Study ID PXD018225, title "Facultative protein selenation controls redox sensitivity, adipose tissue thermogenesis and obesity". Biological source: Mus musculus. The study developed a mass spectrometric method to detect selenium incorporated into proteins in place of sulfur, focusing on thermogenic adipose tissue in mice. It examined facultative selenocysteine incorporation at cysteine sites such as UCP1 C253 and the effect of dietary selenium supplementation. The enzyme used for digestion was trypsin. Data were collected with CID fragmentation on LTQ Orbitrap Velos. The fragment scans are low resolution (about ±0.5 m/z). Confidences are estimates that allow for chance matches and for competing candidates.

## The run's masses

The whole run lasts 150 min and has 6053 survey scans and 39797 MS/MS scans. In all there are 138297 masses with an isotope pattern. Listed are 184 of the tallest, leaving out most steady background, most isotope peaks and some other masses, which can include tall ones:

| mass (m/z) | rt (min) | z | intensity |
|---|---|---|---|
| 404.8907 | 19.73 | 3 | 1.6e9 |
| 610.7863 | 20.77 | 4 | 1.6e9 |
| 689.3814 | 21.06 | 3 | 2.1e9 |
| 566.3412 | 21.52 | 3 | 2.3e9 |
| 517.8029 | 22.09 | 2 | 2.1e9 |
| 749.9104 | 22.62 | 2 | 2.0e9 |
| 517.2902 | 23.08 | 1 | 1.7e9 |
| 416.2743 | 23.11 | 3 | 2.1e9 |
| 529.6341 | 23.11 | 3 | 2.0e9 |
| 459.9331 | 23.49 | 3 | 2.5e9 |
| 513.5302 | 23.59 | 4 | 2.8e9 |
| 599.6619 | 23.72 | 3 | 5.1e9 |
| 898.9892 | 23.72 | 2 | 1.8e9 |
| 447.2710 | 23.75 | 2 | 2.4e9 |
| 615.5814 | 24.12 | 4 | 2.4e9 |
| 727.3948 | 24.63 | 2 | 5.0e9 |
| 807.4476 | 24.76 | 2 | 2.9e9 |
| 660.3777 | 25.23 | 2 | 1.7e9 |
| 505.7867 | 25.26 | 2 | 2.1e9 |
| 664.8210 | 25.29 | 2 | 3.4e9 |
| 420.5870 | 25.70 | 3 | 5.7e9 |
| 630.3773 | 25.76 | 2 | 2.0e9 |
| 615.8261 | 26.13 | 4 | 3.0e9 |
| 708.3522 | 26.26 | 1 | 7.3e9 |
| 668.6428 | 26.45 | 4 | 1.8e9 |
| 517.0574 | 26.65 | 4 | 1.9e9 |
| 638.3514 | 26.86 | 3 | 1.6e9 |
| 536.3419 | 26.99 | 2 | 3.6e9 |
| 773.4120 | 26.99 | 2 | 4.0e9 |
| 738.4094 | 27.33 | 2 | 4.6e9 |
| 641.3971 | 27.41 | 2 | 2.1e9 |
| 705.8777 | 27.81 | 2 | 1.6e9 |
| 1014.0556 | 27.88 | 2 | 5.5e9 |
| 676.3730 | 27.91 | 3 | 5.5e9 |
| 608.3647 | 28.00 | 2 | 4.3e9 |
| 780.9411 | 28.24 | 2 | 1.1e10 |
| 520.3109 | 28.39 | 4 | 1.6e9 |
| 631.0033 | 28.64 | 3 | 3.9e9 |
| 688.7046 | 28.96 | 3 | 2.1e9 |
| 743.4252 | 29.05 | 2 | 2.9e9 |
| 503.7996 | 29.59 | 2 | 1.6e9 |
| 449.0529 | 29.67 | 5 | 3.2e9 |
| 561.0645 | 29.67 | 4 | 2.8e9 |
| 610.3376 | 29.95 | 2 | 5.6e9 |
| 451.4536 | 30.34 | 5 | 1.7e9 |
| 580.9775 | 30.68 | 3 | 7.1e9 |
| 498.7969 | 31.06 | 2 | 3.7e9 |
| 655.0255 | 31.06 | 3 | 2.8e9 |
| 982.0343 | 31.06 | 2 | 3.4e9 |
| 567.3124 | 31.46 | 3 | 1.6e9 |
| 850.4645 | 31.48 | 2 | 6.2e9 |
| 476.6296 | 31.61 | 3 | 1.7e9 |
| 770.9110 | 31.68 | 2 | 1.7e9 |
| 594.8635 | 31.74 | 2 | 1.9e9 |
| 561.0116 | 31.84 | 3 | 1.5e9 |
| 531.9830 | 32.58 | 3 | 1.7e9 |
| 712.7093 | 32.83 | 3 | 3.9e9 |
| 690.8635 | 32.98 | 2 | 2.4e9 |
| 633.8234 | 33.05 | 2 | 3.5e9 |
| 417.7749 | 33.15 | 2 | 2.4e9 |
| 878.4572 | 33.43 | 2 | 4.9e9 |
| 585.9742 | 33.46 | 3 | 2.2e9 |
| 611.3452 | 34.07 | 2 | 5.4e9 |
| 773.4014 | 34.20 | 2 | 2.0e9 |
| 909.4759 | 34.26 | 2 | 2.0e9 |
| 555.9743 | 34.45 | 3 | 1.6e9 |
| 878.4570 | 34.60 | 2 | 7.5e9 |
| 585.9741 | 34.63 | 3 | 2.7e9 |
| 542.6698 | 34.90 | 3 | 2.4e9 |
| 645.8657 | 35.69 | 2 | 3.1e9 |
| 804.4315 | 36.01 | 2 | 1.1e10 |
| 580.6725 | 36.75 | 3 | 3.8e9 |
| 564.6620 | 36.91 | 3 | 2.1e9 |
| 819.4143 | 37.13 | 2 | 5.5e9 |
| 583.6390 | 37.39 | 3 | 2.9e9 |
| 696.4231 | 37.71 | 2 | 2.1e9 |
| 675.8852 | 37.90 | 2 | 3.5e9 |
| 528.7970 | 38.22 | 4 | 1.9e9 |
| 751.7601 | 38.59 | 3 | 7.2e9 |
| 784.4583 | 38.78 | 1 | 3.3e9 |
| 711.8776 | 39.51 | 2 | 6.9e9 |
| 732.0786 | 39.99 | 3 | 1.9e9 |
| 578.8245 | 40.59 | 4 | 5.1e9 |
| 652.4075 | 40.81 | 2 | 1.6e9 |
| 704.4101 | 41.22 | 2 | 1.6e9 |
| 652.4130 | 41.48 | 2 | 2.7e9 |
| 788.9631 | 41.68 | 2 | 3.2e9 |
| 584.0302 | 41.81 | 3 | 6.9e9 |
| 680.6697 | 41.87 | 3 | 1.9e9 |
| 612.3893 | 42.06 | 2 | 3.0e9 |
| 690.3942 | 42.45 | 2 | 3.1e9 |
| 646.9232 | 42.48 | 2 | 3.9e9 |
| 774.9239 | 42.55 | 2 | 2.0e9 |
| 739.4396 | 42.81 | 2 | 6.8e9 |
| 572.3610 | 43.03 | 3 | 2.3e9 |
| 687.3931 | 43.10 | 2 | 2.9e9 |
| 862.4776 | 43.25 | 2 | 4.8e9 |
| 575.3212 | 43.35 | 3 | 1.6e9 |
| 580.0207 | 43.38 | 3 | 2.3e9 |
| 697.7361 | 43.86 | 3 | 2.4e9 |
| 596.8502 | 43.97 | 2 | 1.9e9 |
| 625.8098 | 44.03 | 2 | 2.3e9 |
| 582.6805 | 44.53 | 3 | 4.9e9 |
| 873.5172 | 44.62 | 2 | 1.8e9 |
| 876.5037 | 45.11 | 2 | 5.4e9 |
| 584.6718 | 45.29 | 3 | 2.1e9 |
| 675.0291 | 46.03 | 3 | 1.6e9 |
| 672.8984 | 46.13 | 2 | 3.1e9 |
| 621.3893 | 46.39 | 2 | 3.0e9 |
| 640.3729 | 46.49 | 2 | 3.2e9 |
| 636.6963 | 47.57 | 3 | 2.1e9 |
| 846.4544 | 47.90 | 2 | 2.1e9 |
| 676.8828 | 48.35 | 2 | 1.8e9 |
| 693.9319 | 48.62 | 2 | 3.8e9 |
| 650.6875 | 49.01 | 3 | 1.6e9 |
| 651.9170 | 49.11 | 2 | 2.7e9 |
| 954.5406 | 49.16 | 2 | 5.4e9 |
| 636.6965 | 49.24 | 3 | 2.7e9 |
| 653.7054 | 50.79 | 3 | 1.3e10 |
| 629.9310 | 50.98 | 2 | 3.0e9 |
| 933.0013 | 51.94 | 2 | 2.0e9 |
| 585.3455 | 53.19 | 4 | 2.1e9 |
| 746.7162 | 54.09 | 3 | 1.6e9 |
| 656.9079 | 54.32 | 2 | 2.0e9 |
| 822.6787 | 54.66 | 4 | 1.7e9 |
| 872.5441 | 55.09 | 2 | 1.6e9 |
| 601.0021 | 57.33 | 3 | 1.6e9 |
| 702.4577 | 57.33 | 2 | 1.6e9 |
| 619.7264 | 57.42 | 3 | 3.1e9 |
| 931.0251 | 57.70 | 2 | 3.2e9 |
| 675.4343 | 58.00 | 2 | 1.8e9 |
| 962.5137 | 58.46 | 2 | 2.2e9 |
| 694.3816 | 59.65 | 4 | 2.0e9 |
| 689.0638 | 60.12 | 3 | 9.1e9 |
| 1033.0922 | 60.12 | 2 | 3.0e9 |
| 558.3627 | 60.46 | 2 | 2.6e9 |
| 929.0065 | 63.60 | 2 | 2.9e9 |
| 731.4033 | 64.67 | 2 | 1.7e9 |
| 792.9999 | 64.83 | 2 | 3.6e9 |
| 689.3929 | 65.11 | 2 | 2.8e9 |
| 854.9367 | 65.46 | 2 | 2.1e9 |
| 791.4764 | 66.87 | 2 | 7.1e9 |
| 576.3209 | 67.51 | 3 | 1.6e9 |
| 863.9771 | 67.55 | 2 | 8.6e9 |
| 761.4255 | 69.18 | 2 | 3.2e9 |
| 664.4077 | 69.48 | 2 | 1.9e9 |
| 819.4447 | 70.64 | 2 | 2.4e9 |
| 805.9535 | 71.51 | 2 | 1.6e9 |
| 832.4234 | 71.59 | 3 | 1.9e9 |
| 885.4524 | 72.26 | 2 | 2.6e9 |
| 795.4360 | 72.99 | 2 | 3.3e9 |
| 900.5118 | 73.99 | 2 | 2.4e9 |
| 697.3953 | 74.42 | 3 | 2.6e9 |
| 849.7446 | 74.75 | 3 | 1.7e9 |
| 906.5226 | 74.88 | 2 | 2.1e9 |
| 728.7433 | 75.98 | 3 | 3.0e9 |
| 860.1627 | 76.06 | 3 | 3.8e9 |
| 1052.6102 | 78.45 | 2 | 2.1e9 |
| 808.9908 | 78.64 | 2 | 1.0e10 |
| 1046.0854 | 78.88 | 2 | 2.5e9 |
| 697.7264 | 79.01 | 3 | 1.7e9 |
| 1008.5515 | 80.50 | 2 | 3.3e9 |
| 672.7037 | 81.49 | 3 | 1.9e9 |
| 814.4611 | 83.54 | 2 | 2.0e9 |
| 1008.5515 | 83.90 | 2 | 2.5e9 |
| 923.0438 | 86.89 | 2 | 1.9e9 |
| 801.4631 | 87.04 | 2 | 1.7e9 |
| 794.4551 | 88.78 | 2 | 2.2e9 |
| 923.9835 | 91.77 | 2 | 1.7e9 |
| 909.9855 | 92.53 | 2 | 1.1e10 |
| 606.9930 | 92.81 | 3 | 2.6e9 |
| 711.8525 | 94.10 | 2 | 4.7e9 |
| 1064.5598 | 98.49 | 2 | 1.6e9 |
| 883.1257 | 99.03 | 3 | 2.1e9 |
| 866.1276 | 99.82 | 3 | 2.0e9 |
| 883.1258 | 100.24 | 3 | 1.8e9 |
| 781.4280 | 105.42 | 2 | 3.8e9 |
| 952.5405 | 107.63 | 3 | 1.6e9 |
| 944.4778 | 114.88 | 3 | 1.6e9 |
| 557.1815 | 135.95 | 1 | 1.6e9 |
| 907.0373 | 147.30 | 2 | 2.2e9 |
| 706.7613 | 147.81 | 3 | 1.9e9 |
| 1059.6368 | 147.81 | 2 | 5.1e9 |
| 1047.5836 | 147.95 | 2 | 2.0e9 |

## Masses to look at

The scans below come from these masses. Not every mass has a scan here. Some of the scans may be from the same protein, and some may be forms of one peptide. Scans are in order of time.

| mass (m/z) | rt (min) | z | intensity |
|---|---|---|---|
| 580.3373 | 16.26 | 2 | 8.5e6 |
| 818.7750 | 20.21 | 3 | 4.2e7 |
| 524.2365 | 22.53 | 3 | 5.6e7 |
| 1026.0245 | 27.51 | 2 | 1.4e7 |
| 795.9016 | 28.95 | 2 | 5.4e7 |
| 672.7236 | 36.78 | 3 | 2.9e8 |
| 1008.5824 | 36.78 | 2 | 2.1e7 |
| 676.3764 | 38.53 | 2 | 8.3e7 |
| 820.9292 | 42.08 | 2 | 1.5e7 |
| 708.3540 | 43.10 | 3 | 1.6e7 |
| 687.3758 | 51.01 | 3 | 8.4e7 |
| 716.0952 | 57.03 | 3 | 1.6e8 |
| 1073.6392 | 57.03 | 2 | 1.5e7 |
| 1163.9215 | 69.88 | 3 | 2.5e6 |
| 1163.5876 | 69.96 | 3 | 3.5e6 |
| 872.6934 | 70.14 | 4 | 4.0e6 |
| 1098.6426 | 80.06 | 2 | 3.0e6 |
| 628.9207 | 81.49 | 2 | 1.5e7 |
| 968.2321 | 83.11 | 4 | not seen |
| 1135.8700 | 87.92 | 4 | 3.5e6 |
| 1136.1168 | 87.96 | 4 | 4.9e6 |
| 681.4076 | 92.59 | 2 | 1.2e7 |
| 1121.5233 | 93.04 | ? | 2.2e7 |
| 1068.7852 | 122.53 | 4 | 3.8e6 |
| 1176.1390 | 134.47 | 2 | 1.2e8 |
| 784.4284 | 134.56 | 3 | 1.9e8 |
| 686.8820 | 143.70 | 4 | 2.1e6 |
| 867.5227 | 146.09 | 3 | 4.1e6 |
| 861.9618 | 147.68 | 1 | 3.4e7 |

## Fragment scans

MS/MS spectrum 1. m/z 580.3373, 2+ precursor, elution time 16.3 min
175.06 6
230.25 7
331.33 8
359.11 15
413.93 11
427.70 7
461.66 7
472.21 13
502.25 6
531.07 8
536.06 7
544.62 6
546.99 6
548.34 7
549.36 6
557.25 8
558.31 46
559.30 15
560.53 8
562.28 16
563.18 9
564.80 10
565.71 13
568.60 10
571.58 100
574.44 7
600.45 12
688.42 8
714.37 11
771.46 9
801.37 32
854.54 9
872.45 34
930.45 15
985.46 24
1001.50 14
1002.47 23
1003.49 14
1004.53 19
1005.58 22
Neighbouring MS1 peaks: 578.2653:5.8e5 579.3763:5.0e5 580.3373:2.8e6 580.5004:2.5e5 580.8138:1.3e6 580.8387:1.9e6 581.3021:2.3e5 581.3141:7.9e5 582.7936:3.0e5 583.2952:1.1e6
Fragment matches:
m/z 175.06: y(1)
m/z 688.42: y(6)
m/z 801.37: y(7)
m/z 359.11: b(1)
m/z 472.21: b(2)
m/z 600.45: b(3)
m/z 714.37: b(4)
m/z 771.46: b(5)
m/z 872.45: b(6)
m/z 985.46: b(7)
m/z 854.54: b(6)-H2O
m/z 331.33: a(1)
m/z 571.58: prec-H2O 2+
Proposed peptide: [TMT6plex]-EIQNGTLR - 0.99

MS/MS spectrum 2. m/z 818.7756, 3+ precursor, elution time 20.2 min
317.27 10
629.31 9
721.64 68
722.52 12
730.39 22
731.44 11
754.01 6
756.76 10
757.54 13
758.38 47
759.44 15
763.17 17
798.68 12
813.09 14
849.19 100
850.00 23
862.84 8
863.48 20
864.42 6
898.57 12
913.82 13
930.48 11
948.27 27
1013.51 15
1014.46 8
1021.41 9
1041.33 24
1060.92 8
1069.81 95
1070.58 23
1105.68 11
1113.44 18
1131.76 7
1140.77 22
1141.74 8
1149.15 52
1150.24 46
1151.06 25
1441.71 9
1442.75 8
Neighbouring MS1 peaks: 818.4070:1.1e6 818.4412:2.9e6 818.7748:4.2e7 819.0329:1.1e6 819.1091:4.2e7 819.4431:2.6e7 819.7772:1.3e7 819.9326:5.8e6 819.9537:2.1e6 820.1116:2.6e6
Fragment matches:
m/z 730.39: y(7)
m/z 930.48: y(9)
m/z 1441.71: y(12)
m/z 721.64: y(12) 2+
m/z 756.76: y(13) 2+
m/z 849.19: y(15) 2+
m/z 913.82: y(16) 2+
m/z 1021.41: y(18) 2+
m/z 1069.81: y(19) 2+
m/z 317.27: b(1)
m/z 629.31: b(4)
m/z 758.38: b(5)
m/z 1013.51: b(8)
m/z 763.17: b(11) 2+
m/z 798.68: b(12) 2+
m/z 862.84: b(13) 2+
m/z 898.57: b(14) 2+
m/z 948.27: b(15) 2+
m/z 1041.33: b(17) 2+
m/z 1140.77: b(19) 2+
m/z 754.01: b(11)-H2O 2+
m/z 1131.76: b(19)-H2O 2+
m/z 813.09: prec-H2O 3+
m/z 731.44: y(7) M+1
m/z 759.44: b(5) M+1
m/z 1014.46: b(8) M+1
m/z 1442.75: y(12) M+1
Proposed peptide: [TMT6plex]-SPSQEPSAPGK[TMT6plex]AEAVGEQAR - 0.99

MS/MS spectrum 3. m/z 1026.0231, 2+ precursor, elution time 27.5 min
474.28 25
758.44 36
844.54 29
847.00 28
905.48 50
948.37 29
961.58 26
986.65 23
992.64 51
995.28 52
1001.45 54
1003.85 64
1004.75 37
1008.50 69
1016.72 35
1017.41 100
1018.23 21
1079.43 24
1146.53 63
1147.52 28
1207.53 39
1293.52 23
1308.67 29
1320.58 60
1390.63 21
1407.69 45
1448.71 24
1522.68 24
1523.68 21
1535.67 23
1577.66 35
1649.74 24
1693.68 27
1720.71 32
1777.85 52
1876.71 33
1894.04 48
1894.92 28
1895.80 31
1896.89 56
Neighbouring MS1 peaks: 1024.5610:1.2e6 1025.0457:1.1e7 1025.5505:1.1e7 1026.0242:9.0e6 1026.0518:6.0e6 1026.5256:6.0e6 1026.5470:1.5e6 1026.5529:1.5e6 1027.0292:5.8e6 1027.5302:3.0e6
Fragment matches:
m/z 474.28: y(4)
m/z 844.54: y(7)
m/z 1146.53: y(10)
m/z 1293.52: y(11)
m/z 1407.69: y(12)
m/z 1535.67: y(13)
m/z 1649.74: y(14)
m/z 1720.71: y(15)
m/z 758.44: b(5)
m/z 905.48: b(6)
m/z 992.64: b(7)
m/z 1079.43: b(8)
m/z 1207.53: b(9)
m/z 1320.58: b(10)
m/z 1448.71: b(11)
m/z 1577.66: b(12)
m/z 1777.85: b(14)
m/z 1876.71: b(15)
m/z 1390.63: y(12)-NH3
m/z 1017.41: prec-H2O 2+
m/z 1147.52: y(10) M+1
Proposed peptide: [TMT6plex]-TANQNFSSQLQEAEVR - 0.99

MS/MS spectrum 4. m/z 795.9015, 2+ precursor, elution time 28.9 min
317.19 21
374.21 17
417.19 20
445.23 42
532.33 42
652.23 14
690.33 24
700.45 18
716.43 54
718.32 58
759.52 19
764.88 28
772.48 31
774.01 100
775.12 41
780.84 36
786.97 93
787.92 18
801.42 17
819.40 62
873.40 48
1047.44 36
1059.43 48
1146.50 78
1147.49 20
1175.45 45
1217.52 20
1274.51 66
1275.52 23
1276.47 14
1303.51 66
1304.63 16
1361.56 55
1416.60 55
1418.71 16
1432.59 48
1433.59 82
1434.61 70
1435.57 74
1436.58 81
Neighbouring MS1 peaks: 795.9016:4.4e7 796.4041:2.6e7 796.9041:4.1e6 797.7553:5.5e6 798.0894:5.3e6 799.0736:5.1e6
Fragment matches:
m/z 772.48: y(5)
m/z 873.40: y(6)
m/z 1059.43: y(7)
m/z 1146.50: y(8)
m/z 1217.52: y(9)
m/z 1274.51: y(10)
m/z 317.19: b(1)
m/z 374.21: b(2)
m/z 445.23: b(3)
m/z 532.33: b(4)
m/z 718.32: b(5)
m/z 819.40: b(6)
m/z 1047.44: b(7)
m/z 1175.45: b(8)
m/z 1303.51: b(9)
m/z 1416.60: b(10)
m/z 700.45: b(5)-H2O
m/z 801.42: b(6)-H2O
m/z 417.19: a(3)
m/z 690.33: a(5)
m/z 786.97: prec-H2O 2+
m/z 1147.49: y(8) M+1
m/z 1275.52: y(10) M+1
m/z 1304.63: b(9) M+1
Proposed peptide: [TMT6plex]-SGASWTC[Nethylmaleimide]QQLR - 0.99

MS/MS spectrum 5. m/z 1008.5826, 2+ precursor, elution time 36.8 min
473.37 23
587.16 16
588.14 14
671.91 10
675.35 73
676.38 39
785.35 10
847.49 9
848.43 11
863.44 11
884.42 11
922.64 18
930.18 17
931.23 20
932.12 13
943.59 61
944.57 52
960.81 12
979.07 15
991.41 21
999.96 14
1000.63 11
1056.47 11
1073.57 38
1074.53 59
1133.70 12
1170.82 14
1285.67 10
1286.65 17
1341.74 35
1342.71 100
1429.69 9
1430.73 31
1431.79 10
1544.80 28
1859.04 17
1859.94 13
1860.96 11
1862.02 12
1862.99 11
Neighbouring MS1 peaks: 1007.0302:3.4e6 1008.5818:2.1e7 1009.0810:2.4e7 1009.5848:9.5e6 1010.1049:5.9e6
Fragment matches:
m/z 675.35: y(6)
m/z 847.49: y(8)
m/z 1073.57: y(10)
m/z 1285.67: y(12)
m/z 1429.69: y(14)
m/z 943.59: b(5)
m/z 1341.74: b(9)
m/z 1056.47: b(6) or y(10)-NH3
m/z 676.38: y(6) M+1
Proposed peptide: [TMT6plex]-K[TMT6plex]GSPDLLGDVQSSVR - 0.99

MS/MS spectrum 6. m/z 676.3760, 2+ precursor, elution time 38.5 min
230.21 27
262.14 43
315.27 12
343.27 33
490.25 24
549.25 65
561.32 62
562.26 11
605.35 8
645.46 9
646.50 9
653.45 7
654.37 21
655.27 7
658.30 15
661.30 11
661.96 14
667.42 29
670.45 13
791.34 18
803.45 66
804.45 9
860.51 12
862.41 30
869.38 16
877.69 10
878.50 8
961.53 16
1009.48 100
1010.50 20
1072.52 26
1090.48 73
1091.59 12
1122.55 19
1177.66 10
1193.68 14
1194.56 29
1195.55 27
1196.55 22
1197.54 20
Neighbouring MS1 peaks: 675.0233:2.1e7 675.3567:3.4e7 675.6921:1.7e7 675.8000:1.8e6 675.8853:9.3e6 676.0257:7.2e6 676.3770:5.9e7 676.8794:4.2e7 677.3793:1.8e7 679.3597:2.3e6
Fragment matches:
m/z 262.14: y(2)
m/z 549.25: y(5)
m/z 791.34: y(7)
m/z 862.41: y(8)
m/z 1009.48: y(9)
m/z 343.27: b(1)
m/z 490.25: b(2)
m/z 561.32: b(3)
m/z 803.45: b(5)
m/z 860.51: b(6)
m/z 961.53: b(7)
m/z 1090.48: b(8)
m/z 1177.66: b(9)
m/z 661.30: y(6)-NH3
m/z 1072.52: b(8)-H2O
m/z 315.27: a(1)
m/z 667.42: prec-H2O 2+
m/z 562.26: b(3) M+1
m/z 804.45: b(5) M+1
m/z 1010.50: y(9) M+1
m/z 1091.59: b(8) M+1
Proposed peptide: [TMT6plex]-IFAIEGTESR - 0.99

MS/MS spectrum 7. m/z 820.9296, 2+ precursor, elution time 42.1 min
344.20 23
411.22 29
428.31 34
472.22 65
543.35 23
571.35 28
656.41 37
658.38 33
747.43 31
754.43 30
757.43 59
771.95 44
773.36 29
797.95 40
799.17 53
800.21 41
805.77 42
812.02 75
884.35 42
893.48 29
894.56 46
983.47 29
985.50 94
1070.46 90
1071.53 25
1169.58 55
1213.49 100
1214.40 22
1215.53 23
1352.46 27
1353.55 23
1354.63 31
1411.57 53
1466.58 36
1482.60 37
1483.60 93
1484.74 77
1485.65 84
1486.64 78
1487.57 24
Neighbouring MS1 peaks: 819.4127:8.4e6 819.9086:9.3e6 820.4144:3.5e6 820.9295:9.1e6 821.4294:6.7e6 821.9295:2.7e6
Fragment matches:
m/z 428.31: y(4)
m/z 656.41: y(6)
m/z 884.35: y(7)
m/z 983.47: y(8)
m/z 1070.46: y(9)
m/z 1169.58: y(10)
m/z 1354.63: y(12)
m/z 344.20: b(2)
m/z 472.22: b(3)
m/z 571.35: b(4)
m/z 658.38: b(5)
m/z 757.43: b(6)
m/z 985.50: b(7)
m/z 1213.49: b(9)
m/z 1466.58: b(12)
m/z 411.22: y(4)-NH3
m/z 543.35: a(4)
m/z 812.02: prec-H2O 2+
m/z 1071.53: y(9) M+1
m/z 1214.40: b(9) M+1
Proposed peptide: [TMT6plex]-GGQVSVC[Nethylmaleimide]PMPGVR - 0.99

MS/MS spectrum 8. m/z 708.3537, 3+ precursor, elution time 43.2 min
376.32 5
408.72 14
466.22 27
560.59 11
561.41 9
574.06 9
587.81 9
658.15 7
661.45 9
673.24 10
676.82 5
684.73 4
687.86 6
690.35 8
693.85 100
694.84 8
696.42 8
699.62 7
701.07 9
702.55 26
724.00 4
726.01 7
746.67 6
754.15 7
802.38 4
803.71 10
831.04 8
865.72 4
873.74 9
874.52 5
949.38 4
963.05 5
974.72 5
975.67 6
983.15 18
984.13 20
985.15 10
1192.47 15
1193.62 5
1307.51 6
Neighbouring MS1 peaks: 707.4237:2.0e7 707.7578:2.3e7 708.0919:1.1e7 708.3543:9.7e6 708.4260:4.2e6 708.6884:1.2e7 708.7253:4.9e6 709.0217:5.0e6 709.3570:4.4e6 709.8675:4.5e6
Fragment matches:
m/z 673.24: y(5)
m/z 802.38: y(6)
m/z 949.38: y(7)
m/z 1192.47: y(9)
m/z 1307.51: y(10)
m/z 408.72: b(3) 2+
m/z 661.45: b(7) 2+
m/z 726.01: b(8) 2+
m/z 803.71: b(10) 2+
m/z 466.22: b(4) 2+ or y(7)-H2O 2+
m/z 587.81: b(6) 2+ or y(9)-H2O 2+
m/z 702.55: prec-H2O 3+
m/z 1193.62: y(9) M+1
Proposed peptide: [TMT6plex]-K[TMT6plex]NDDGWFEGVC[Nethylmaleimide]NR - 0.99

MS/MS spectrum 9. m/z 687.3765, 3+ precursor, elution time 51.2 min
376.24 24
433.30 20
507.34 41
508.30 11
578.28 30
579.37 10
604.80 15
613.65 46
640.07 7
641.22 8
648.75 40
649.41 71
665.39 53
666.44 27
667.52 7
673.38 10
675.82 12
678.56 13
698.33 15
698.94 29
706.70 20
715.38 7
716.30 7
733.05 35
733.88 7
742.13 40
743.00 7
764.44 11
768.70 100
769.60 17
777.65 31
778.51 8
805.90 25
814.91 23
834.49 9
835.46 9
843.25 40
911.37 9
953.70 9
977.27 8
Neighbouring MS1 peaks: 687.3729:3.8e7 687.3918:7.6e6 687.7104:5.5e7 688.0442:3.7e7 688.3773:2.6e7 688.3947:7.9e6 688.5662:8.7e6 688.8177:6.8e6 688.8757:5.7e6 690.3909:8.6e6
Fragment matches:
m/z 376.24: y(1)
m/z 507.34: y(2)
m/z 665.39: y(4)
m/z 764.44: y(5)
m/z 835.46: y(6)
m/z 613.65: b(11) 2+
m/z 648.75: b(12) 2+
m/z 698.33: b(13) 2+
m/z 777.65: b(15) 2+
m/z 843.25: b(16) 2+
m/z 673.38: b(5)-H2O
m/z 911.37: b(7)-H2O
m/z 578.28: b(4) or y(3)
m/z 733.05: b(14)-H2O 2+ or y(13)-H2O 2+
m/z 742.13: y(13) 2+ or b(14) 2+
m/z 508.30: y(2) M+1
m/z 666.44: y(4) M+1
Proposed peptide: C[Nethylmaleimide]IVHIHTPAGAAVSAMK[TMT6plex] - 0.80; anything else - 0.20

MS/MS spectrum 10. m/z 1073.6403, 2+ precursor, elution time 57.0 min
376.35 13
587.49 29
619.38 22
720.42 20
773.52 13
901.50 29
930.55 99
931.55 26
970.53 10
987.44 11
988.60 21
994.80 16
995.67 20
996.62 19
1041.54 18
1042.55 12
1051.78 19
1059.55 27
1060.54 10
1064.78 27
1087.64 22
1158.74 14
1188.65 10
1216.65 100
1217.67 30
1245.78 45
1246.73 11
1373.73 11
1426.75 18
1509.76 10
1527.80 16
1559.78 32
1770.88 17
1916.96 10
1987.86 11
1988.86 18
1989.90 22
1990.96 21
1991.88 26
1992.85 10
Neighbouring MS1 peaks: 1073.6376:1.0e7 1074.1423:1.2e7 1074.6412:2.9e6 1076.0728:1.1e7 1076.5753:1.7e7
Fragment matches:
m/z 376.35: y(1)
m/z 619.38: y(3)
m/z 720.42: y(4)
m/z 930.55: y(6)
m/z 1059.55: y(7)
m/z 1158.74: y(8)
m/z 1245.78: y(9)
m/z 1373.73: y(10)
m/z 1559.78: y(11)
m/z 587.49: b(1)
m/z 773.52: b(2)
m/z 901.50: b(3)
m/z 988.60: b(4)
m/z 1087.64: b(5)
m/z 1216.65: b(6)
m/z 1426.75: b(8)
m/z 1527.80: b(9)
m/z 1770.88: b(11)
m/z 1041.54: y(7)-H2O
m/z 970.53: b(4)-H2O
m/z 1188.65: a(6)
m/z 1064.78: prec-H2O 2+
m/z 931.55: y(6) M+1
m/z 1060.54: y(7) M+1
m/z 1217.67: b(6) M+1
m/z 1246.73: y(9) M+1
Proposed peptide: [TMT6plex]-K[TMT6plex]WQSVEPLTGWK[TMT6plex] - 0.99

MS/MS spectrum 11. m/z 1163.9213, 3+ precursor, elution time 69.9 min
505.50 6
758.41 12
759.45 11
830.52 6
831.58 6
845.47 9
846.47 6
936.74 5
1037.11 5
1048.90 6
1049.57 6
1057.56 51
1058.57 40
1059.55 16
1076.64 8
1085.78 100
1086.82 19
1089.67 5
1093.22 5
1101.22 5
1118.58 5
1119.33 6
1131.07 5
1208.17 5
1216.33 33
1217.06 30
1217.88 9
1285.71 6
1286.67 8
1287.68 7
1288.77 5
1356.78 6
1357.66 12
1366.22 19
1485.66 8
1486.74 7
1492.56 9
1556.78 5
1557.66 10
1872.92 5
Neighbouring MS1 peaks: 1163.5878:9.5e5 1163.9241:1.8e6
Fragment matches:
m/z 758.41: y(5)
m/z 845.47: y(6)
m/z 1057.56: y(8)
m/z 830.52: b(6)
m/z 1286.67: b(10)
m/z 1357.66: b(11)
m/z 1872.92: b(16)
m/z 1037.11: b(18) 2+
m/z 1216.33: b(21) 2+
m/z 1366.22: b(24) 2+
m/z 1492.56: b(27) 2+
m/z 1557.66: b(28) 2+ or b(13)
m/z 846.47: y(6) M+1
m/z 1058.57: y(8) M+1
Proposed peptide: [TMT6plex]-VLSSTINN[Deamidated]QVAEADEAAEEETPDSPGVEK[TMT6plex] via the M+1 peak - 0.55; [TMT6plex]-VLSSTIN[Deamidated]NQVAEADEAAEEETPDSPGVEK[TMT6plex] via the M+1 peak - 0.30; anything else - 0.15

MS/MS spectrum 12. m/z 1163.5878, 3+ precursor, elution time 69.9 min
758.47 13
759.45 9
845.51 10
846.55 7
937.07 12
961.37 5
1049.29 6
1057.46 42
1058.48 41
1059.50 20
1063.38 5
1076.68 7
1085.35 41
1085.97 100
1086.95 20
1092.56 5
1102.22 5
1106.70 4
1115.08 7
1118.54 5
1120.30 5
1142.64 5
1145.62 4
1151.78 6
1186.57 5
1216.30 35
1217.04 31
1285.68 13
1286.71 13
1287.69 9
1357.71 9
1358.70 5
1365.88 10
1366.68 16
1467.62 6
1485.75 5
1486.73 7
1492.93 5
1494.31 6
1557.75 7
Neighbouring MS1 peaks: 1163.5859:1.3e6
Fragment matches:
m/z 758.47: y(5)
m/z 845.51: y(6)
m/z 1057.46: y(8)
m/z 1102.22: y(19) 2+
m/z 1151.78: y(20) 2+
m/z 1186.57: b(9)
m/z 1285.68: b(10)
m/z 1485.75: b(12)
m/z 1216.30: b(21) 2+
m/z 1365.88: b(24) 2+
m/z 1142.64: y(20)-H2O 2+
m/z 846.55: y(6) M+1
m/z 1286.71: b(10) M+1
Proposed peptide: [TMT6plex]-VLSSTINNQVAEADEAAEEETPDSPGVEK[TMT6plex] via the M+1 peak - 0.55; [TMT6plex]-VLSSTINN[Deamidated]QVAEADEAAEEETPDSPGVEK[TMT6plex] - 0.20; [TMT6plex]-VLSSTIN[Deamidated]NQVAEADEAAEEETPDSPGVEK[TMT6plex] - 0.10

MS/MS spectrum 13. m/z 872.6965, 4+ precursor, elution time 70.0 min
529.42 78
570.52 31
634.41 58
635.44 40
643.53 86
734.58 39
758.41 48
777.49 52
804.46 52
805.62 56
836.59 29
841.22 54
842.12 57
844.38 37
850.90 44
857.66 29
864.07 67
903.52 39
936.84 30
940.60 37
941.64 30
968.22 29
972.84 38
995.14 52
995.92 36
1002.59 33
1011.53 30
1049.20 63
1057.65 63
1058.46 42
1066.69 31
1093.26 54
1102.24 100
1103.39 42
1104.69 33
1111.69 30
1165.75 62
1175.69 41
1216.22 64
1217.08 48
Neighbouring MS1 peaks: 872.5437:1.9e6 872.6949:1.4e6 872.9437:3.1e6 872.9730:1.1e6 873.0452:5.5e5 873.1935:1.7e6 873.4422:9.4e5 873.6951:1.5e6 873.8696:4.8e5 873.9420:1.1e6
Fragment matches:
m/z 758.41: y(5)
m/z 1057.65: y(8)
m/z 844.38: y(14) 2+
m/z 1066.69: y(18) 2+
m/z 1102.24: y(19) 2+
m/z 529.42: b(3)
m/z 836.59: b(14) 2+
m/z 936.84: b(16) 2+
m/z 1165.75: b(20) 2+
m/z 1058.46: y(8) M+1
Proposed peptide: [TMT6plex]-VLSSTINNQVAEADEAAEEETPDSPGVEK[TMT6plex] - 0.90

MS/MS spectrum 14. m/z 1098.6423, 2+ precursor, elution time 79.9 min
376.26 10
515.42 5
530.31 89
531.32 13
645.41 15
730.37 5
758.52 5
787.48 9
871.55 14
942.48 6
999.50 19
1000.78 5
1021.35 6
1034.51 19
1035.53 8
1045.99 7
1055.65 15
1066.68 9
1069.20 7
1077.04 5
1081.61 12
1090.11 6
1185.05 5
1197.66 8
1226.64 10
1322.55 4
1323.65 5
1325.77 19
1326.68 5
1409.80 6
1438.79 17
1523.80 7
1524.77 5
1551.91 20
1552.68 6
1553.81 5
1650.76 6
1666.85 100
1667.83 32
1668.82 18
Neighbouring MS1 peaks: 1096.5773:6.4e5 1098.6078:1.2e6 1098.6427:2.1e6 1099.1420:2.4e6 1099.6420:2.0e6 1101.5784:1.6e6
Fragment matches:
m/z 376.26: y(1)
m/z 530.31: y(3)
m/z 645.41: y(4)
m/z 758.52: y(5)
m/z 871.55: y(6)
m/z 1197.66: y(9)
m/z 1409.80: y(11)
m/z 515.42: b(3)
m/z 730.37: b(6)
m/z 787.48: b(7)
m/z 999.50: b(9)
m/z 1226.64: b(11)
m/z 1325.77: b(12)
m/z 1438.79: b(13)
m/z 1551.91: b(14)
m/z 1666.85: b(15)
m/z 1066.68: y(8)-NH3
m/z 531.32: y(3) M+1
m/z 1326.68: b(12) M+1
m/z 1667.83: b(15) M+1
Proposed peptide: [TMT6plex]-TLASAGGPDNLVLLDPGK[TMT6plex] - 0.99

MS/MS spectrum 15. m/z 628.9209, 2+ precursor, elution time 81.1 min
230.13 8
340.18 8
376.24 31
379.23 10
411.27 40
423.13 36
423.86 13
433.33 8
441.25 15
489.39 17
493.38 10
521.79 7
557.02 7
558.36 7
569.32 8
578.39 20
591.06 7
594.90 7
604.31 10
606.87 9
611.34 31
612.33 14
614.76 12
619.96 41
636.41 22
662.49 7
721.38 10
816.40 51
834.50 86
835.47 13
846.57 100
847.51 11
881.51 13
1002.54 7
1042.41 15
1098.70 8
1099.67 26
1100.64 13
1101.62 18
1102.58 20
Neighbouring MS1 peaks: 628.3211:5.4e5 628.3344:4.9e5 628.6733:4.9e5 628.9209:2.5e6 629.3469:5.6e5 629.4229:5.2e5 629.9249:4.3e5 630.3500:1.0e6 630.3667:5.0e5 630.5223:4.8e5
Fragment matches: none made
Proposed peptide: unidentified

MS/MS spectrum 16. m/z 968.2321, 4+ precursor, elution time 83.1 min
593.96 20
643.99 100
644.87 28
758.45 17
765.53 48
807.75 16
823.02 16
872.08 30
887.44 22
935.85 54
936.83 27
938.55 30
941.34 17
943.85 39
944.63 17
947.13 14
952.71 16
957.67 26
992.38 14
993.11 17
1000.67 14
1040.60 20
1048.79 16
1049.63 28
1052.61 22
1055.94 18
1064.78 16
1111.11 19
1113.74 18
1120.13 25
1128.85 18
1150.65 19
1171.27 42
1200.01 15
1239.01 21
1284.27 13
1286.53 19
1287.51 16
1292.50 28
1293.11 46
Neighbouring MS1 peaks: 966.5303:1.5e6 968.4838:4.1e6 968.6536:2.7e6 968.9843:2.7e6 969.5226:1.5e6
Fragment matches:
m/z 1286.53: y(9)
m/z 765.53: y(12) 2+
m/z 823.02: y(13) 2+
m/z 887.44: y(14) 2+
m/z 943.85: y(15) 2+
m/z 1000.67: y(16) 2+
m/z 1064.78: y(17) 2+
m/z 1128.85: y(18) 2+
m/z 957.67: b(7)
m/z 593.96: b(9) 2+
m/z 758.45: b(12) 2+
m/z 872.08: b(14) 2+
m/z 935.85: b(15) 2+
m/z 1113.74: b(18) 2+
m/z 1171.27: b(19) 2+
m/z 1200.01: b(20) 2+
m/z 1293.11: y(21) 2+ or b(22) 2+
m/z 1287.51: y(9) M+1
Proposed peptide: [TMT6plex]-LRDSANANDVETVQQLLEDGADPC[Nethylmaleimide]AADDK[TMT6plex]GR - 0.90

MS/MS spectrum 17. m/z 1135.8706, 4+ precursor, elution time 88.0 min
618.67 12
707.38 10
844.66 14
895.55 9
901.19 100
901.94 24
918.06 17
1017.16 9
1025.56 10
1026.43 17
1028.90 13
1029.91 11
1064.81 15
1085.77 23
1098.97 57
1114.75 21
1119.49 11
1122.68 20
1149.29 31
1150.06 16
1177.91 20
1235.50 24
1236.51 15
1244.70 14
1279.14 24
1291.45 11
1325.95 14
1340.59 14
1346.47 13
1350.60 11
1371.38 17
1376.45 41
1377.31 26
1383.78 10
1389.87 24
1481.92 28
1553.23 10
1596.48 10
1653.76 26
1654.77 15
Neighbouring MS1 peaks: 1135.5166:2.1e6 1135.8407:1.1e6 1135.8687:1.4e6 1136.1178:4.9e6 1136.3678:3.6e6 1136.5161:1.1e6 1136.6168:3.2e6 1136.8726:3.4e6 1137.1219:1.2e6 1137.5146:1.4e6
Fragment matches:
m/z 707.38: y(4)
m/z 1235.50: y(10)
m/z 618.67: y(10) 2+
m/z 1350.60: y(11)
m/z 895.55: y(16) 2+
m/z 1122.68: y(21) 2+
m/z 1279.14: y(24) 2+
m/z 844.66: b(12) 2+
m/z 901.19: b(13) 2+
m/z 1028.90: b(16) 2+
m/z 1149.29: b(18) 2+
m/z 1177.91: b(19) 2+
m/z 1325.95: b(22) 2+
m/z 1376.45: b(23) 2+
m/z 1653.76: b(29) 2+
m/z 1244.70: a(8)
m/z 1236.51: y(10) M+1
Proposed peptide: [TMT6plex]-TLDK[TMT6plex]VSLGDTAQIPSALQGPQATPLAASDPSDSAATTEK[TMT6plex] - 0.90

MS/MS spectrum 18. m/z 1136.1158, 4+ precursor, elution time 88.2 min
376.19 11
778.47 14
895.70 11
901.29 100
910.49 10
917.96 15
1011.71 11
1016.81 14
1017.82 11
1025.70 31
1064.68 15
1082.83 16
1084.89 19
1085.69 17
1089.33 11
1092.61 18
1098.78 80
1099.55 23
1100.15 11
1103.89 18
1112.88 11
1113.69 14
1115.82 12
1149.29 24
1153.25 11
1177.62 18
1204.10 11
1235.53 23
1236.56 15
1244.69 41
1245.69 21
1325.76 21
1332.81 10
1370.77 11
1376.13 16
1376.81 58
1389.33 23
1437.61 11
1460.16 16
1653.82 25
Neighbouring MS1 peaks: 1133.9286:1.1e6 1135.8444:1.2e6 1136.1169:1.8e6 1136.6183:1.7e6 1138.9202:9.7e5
Fragment matches:
m/z 376.19: y(1)
m/z 778.47: y(5)
m/z 1235.53: y(10)
m/z 1437.61: y(12)
m/z 895.70: y(16) 2+
m/z 901.29: b(13) 2+
m/z 1149.29: b(18) 2+
m/z 1325.76: b(22) 2+
m/z 1376.13: b(23) 2+
m/z 1653.82: b(29) 2+
m/z 1113.69: y(21)-H2O 2+
m/z 1177.62: b(19) 2+ or y(22)-H2O 2+
m/z 1370.77: y(26) 2+ or b(9)-NH3
m/z 1236.56: y(10) M+1
Proposed peptide: [TMT6plex]-TLDK[TMT6plex]VSLGDTAQIPSALQGPQATPLAASDPSDSAATTEK[TMT6plex] via the M+1 peak - 0.85; anything else - 0.15

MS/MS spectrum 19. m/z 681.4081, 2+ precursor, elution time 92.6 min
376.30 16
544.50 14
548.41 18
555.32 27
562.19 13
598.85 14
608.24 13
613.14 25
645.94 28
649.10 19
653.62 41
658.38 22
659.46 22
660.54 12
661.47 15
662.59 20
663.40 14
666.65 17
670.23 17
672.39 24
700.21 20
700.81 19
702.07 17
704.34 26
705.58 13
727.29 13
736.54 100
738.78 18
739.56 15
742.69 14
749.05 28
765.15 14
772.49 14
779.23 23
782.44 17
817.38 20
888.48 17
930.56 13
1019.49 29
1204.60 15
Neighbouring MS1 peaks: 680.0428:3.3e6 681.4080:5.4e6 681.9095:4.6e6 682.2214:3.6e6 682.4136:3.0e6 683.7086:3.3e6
Fragment matches:
m/z 658.38: y(6)
m/z 888.48: y(8)
m/z 1019.49: y(9)
m/z 704.34: b(4)
m/z 817.38: b(5)
m/z 930.56: b(6)
m/z 672.39: prec-H2O 2+
Proposed peptide: [TMT6plex]-LMTELLSGIR - 0.90

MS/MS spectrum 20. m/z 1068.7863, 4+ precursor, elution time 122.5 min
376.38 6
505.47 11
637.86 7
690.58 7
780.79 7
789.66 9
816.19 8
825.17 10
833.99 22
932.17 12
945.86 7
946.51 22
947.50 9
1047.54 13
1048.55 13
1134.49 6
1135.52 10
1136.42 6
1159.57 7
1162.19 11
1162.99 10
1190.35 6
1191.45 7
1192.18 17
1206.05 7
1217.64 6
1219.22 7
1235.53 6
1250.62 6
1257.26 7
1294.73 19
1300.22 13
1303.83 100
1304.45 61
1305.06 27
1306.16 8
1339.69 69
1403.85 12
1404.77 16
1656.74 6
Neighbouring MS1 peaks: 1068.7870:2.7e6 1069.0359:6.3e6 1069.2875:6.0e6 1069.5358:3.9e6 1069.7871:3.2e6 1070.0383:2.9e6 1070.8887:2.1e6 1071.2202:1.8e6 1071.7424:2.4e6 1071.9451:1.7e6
Fragment matches:
m/z 376.38: y(1)
m/z 505.47: y(2)
m/z 945.86: y(15) 2+
m/z 1162.19: y(19) 2+
m/z 1206.05: y(20) 2+
m/z 1303.83: y(22) 2+
m/z 1403.85: y(24) 2+
m/z 946.51: b(7)
m/z 1047.54: b(8)
m/z 1134.49: b(9)
m/z 1235.53: b(10)
m/z 690.58: b(12) 2+
m/z 833.99: b(15) 2+
m/z 932.17: b(17) 2+
m/z 1135.52: b(21) 2+
m/z 1191.45: b(22) 2+
m/z 1404.77: y(11)-H2O
m/z 1294.73: y(22)-H2O 2+
m/z 1217.64: b(10)-H2O
m/z 947.50: b(7) M+1
Proposed peptide: [TMT6plex]-SITNSTLTSTGSSEAPVSFDGLPLEEEVMEGDGSLEK[TMT6plex] - 0.90

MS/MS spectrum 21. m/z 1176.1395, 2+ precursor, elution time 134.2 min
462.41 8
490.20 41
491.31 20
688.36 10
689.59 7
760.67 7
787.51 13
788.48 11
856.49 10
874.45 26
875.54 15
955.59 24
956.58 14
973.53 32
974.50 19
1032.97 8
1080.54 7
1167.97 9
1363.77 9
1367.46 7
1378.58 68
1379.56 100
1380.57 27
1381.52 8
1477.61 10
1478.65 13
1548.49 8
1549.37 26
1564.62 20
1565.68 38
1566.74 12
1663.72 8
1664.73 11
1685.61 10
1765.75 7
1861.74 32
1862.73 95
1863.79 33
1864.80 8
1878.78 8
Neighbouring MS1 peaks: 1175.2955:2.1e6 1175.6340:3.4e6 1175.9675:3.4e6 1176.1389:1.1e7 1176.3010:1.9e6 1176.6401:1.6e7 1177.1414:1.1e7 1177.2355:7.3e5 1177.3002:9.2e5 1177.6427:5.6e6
Fragment matches:
m/z 1080.54: y(8)
m/z 1378.58: y(11)
m/z 1477.61: y(12)
m/z 1564.62: y(13)
m/z 1663.72: y(14)
m/z 1861.74: y(16)
m/z 490.20: b(2)
m/z 688.36: b(4)
m/z 787.51: b(5)
m/z 874.45: b(6)
m/z 973.53: b(7)
m/z 856.49: b(6)-H2O
m/z 955.59: b(7)-H2O
m/z 875.54: b(6) M+1
m/z 956.58: b(7)-H2O M+1
m/z 974.50: b(7) M+1
Proposed peptide: [TMT6plex]-LFPTVSVPSNLNYSEWLR - 0.90

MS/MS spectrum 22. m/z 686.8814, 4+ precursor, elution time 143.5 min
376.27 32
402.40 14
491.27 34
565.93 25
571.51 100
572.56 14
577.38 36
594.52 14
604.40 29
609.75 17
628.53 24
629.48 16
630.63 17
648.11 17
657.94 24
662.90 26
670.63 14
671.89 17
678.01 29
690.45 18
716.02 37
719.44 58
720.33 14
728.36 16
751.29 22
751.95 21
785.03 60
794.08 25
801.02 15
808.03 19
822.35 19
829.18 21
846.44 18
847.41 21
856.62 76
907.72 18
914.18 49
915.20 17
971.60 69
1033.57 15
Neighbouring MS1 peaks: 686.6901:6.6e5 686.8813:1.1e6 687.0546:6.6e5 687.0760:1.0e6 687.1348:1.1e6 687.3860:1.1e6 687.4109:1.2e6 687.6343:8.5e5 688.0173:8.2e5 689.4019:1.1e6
Fragment matches:
m/z 716.02: y(13) 2+
m/z 751.29: y(14) 2+
m/z 808.03: y(15) 2+
m/z 856.62: y(16) 2+
m/z 571.51: y(16) 3+
m/z 914.18: y(17) 2+
m/z 971.60: y(18) 2+
m/z 648.11: y(18) 3+
m/z 577.38: b(3)
m/z 690.45: b(4)
m/z 1033.57: b(7)
Proposed peptide: [TMT6plex]-ALYLLDDPLAAVDADVANHLLHR - 0.90

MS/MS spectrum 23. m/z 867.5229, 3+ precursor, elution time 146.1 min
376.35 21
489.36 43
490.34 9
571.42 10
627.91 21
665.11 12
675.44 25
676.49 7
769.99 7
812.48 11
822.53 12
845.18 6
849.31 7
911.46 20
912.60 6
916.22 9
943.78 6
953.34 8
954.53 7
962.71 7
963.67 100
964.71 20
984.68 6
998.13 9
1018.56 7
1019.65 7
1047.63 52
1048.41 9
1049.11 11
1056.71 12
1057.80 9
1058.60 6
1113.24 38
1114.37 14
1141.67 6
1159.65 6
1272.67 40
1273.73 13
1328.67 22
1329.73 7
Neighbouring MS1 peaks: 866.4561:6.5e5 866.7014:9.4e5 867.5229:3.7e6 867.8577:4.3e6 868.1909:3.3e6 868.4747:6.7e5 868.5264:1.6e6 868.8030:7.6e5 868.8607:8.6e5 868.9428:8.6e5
Fragment matches:
m/z 376.35: y(1)
m/z 489.36: y(2)
m/z 675.44: y(4)
m/z 1328.67: y(10)
m/z 665.11: y(10) 2+
m/z 812.48: b(6)
m/z 911.46: b(7)
m/z 1159.65: b(9)
m/z 1272.67: b(10)
m/z 963.67: b(16) 2+
m/z 1056.71: b(18) 2+
m/z 1113.24: b(19) 2+
m/z 571.42: y(3)-NH3
m/z 1141.67: b(9)-H2O
m/z 627.91: b(10)-H2O 2+
m/z 998.13: b(17)-H2O 2+
m/z 1047.63: b(18)-H2O 2+
m/z 490.34: y(2) M+1
m/z 912.60: b(7) M+1
m/z 1273.73: b(10) M+1
m/z 1329.73: y(10) M+1
Proposed peptide: [TMT6plex]-LNGQGLVFTLPLTDQVSVIK[TMT6plex] - 0.90

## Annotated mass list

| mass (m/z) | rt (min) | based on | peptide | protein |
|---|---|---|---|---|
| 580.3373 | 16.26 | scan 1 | [TMT6plex]-EIQNGTLR | Ktn1 |
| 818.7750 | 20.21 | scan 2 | [TMT6plex]-SPSQEPSAPGK[TMT6plex]AEAVGEQAR | Eif3b |
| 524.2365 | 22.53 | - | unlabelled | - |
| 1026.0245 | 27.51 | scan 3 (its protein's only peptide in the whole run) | [TMT6plex]-TANQNFSSQLQEAEVR | Dmpk (rests on one peptide) |
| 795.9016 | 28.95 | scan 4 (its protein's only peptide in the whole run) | [TMT6plex]-SGASWTC[Nethylmaleimide]QQLR | Mrpl47 (rests on one peptide) |
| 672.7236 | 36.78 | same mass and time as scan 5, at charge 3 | [TMT6plex]-K[TMT6plex]GSPDLLGDVQSSVR | Itgad |
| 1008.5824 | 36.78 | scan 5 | [TMT6plex]-K[TMT6plex]GSPDLLGDVQSSVR | Itgad |
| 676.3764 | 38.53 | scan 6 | [TMT6plex]-IFAIEGTESR | Itgad |
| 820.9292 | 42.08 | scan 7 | [TMT6plex]-GGQVSVC[Nethylmaleimide]PMPGVR | Itgad |
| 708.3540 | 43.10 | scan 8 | [TMT6plex]-K[TMT6plex]NDDGWFEGVC[Nethylmaleimide]NR | Abi1 |
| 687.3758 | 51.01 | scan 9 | C[Nethylmaleimide]IVHIHTPAGAAVSAMK[TMT6plex] (uncertain) | Add1, if the peptide is right |
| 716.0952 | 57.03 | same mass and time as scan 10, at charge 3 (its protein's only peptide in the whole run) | [TMT6plex]-K[TMT6plex]WQSVEPLTGWK[TMT6plex] | Tmx4 (rests on one peptide) |
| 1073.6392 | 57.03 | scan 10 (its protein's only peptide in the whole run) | [TMT6plex]-K[TMT6plex]WQSVEPLTGWK[TMT6plex] | Tmx4 (rests on one peptide) |
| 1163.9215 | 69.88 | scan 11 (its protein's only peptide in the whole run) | [TMT6plex]-VLSSTINN[Deamidated]QVAEADEAAEEETPDSPGVEK[TMT6plex] via the M+1 peak (uncertain) | Arhgap12 (rests on one peptide) |
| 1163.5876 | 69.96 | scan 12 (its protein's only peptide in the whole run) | [TMT6plex]-VLSSTINNQVAEADEAAEEETPDSPGVEK[TMT6plex] via the M+1 peak (uncertain) | Arhgap12 (rests on one peptide) |
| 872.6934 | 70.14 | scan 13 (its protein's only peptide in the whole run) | [TMT6plex]-VLSSTINNQVAEADEAAEEETPDSPGVEK[TMT6plex] | Arhgap12 (rests on one peptide) |
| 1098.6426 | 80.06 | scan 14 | [TMT6plex]-TLASAGGPDNLVLLDPGK[TMT6plex] | Add1 |
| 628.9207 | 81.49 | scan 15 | unlabelled | - |
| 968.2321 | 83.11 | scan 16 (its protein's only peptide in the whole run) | [TMT6plex]-LRDSANANDVETVQQLLEDGADPC[Nethylmaleimide]AADDK[TMT6plex]GR | Ankrd54 (rests on one peptide) |
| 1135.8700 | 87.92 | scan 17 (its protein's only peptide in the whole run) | [TMT6plex]-TLDK[TMT6plex]VSLGDTAQIPSALQGPQATPLAASDPSDSAATTEK[TMT6plex] | Pym1 (rests on one peptide) |
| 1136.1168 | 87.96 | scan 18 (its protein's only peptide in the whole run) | [TMT6plex]-TLDK[TMT6plex]VSLGDTAQIPSALQGPQATPLAASDPSDSAATTEK[TMT6plex] via the M+1 peak | Pym1 (rests on one peptide) |
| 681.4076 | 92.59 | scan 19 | [TMT6plex]-LMTELLSGIR | Abcc10 |
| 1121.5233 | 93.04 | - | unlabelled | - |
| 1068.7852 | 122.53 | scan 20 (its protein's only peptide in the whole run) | [TMT6plex]-SITNSTLTSTGSSEAPVSFDGLPLEEEVMEGDGSLEK[TMT6plex] | Gramd1b (rests on one peptide) |
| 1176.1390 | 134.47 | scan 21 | [TMT6plex]-LFPTVSVPSNLNYSEWLR | Ktn1 |
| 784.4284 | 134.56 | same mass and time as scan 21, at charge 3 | [TMT6plex]-LFPTVSVPSNLNYSEWLR | Ktn1 |
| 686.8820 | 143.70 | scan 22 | [TMT6plex]-ALYLLDDPLAAVDADVANHLLHR | Abcc10 |
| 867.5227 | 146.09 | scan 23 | [TMT6plex]-LNGQGLVFTLPLTDQVSVIK[TMT6plex] | Sf3a1 |
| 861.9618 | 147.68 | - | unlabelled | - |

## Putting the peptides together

- Scans 1 and 21: 2 peptides of Kinectin (Ktn1, Q61595). These scans cover residues 66-73 and 1055-1072 of its 1327 residues.
- Scans 5, 6 and 7: 3 peptides of Integrin alpha-D (Itgad, Q3V0T4). These scans cover residues 341-350, 497-509 and 668-682 of its 1168 residues.
- Scans 19 and 22: 2 peptides of ATP-binding cassette sub-family C member 10 (Abcc10, Q8R4P9). These scans cover residues 462-471 and 746-768 of its 1501 residues.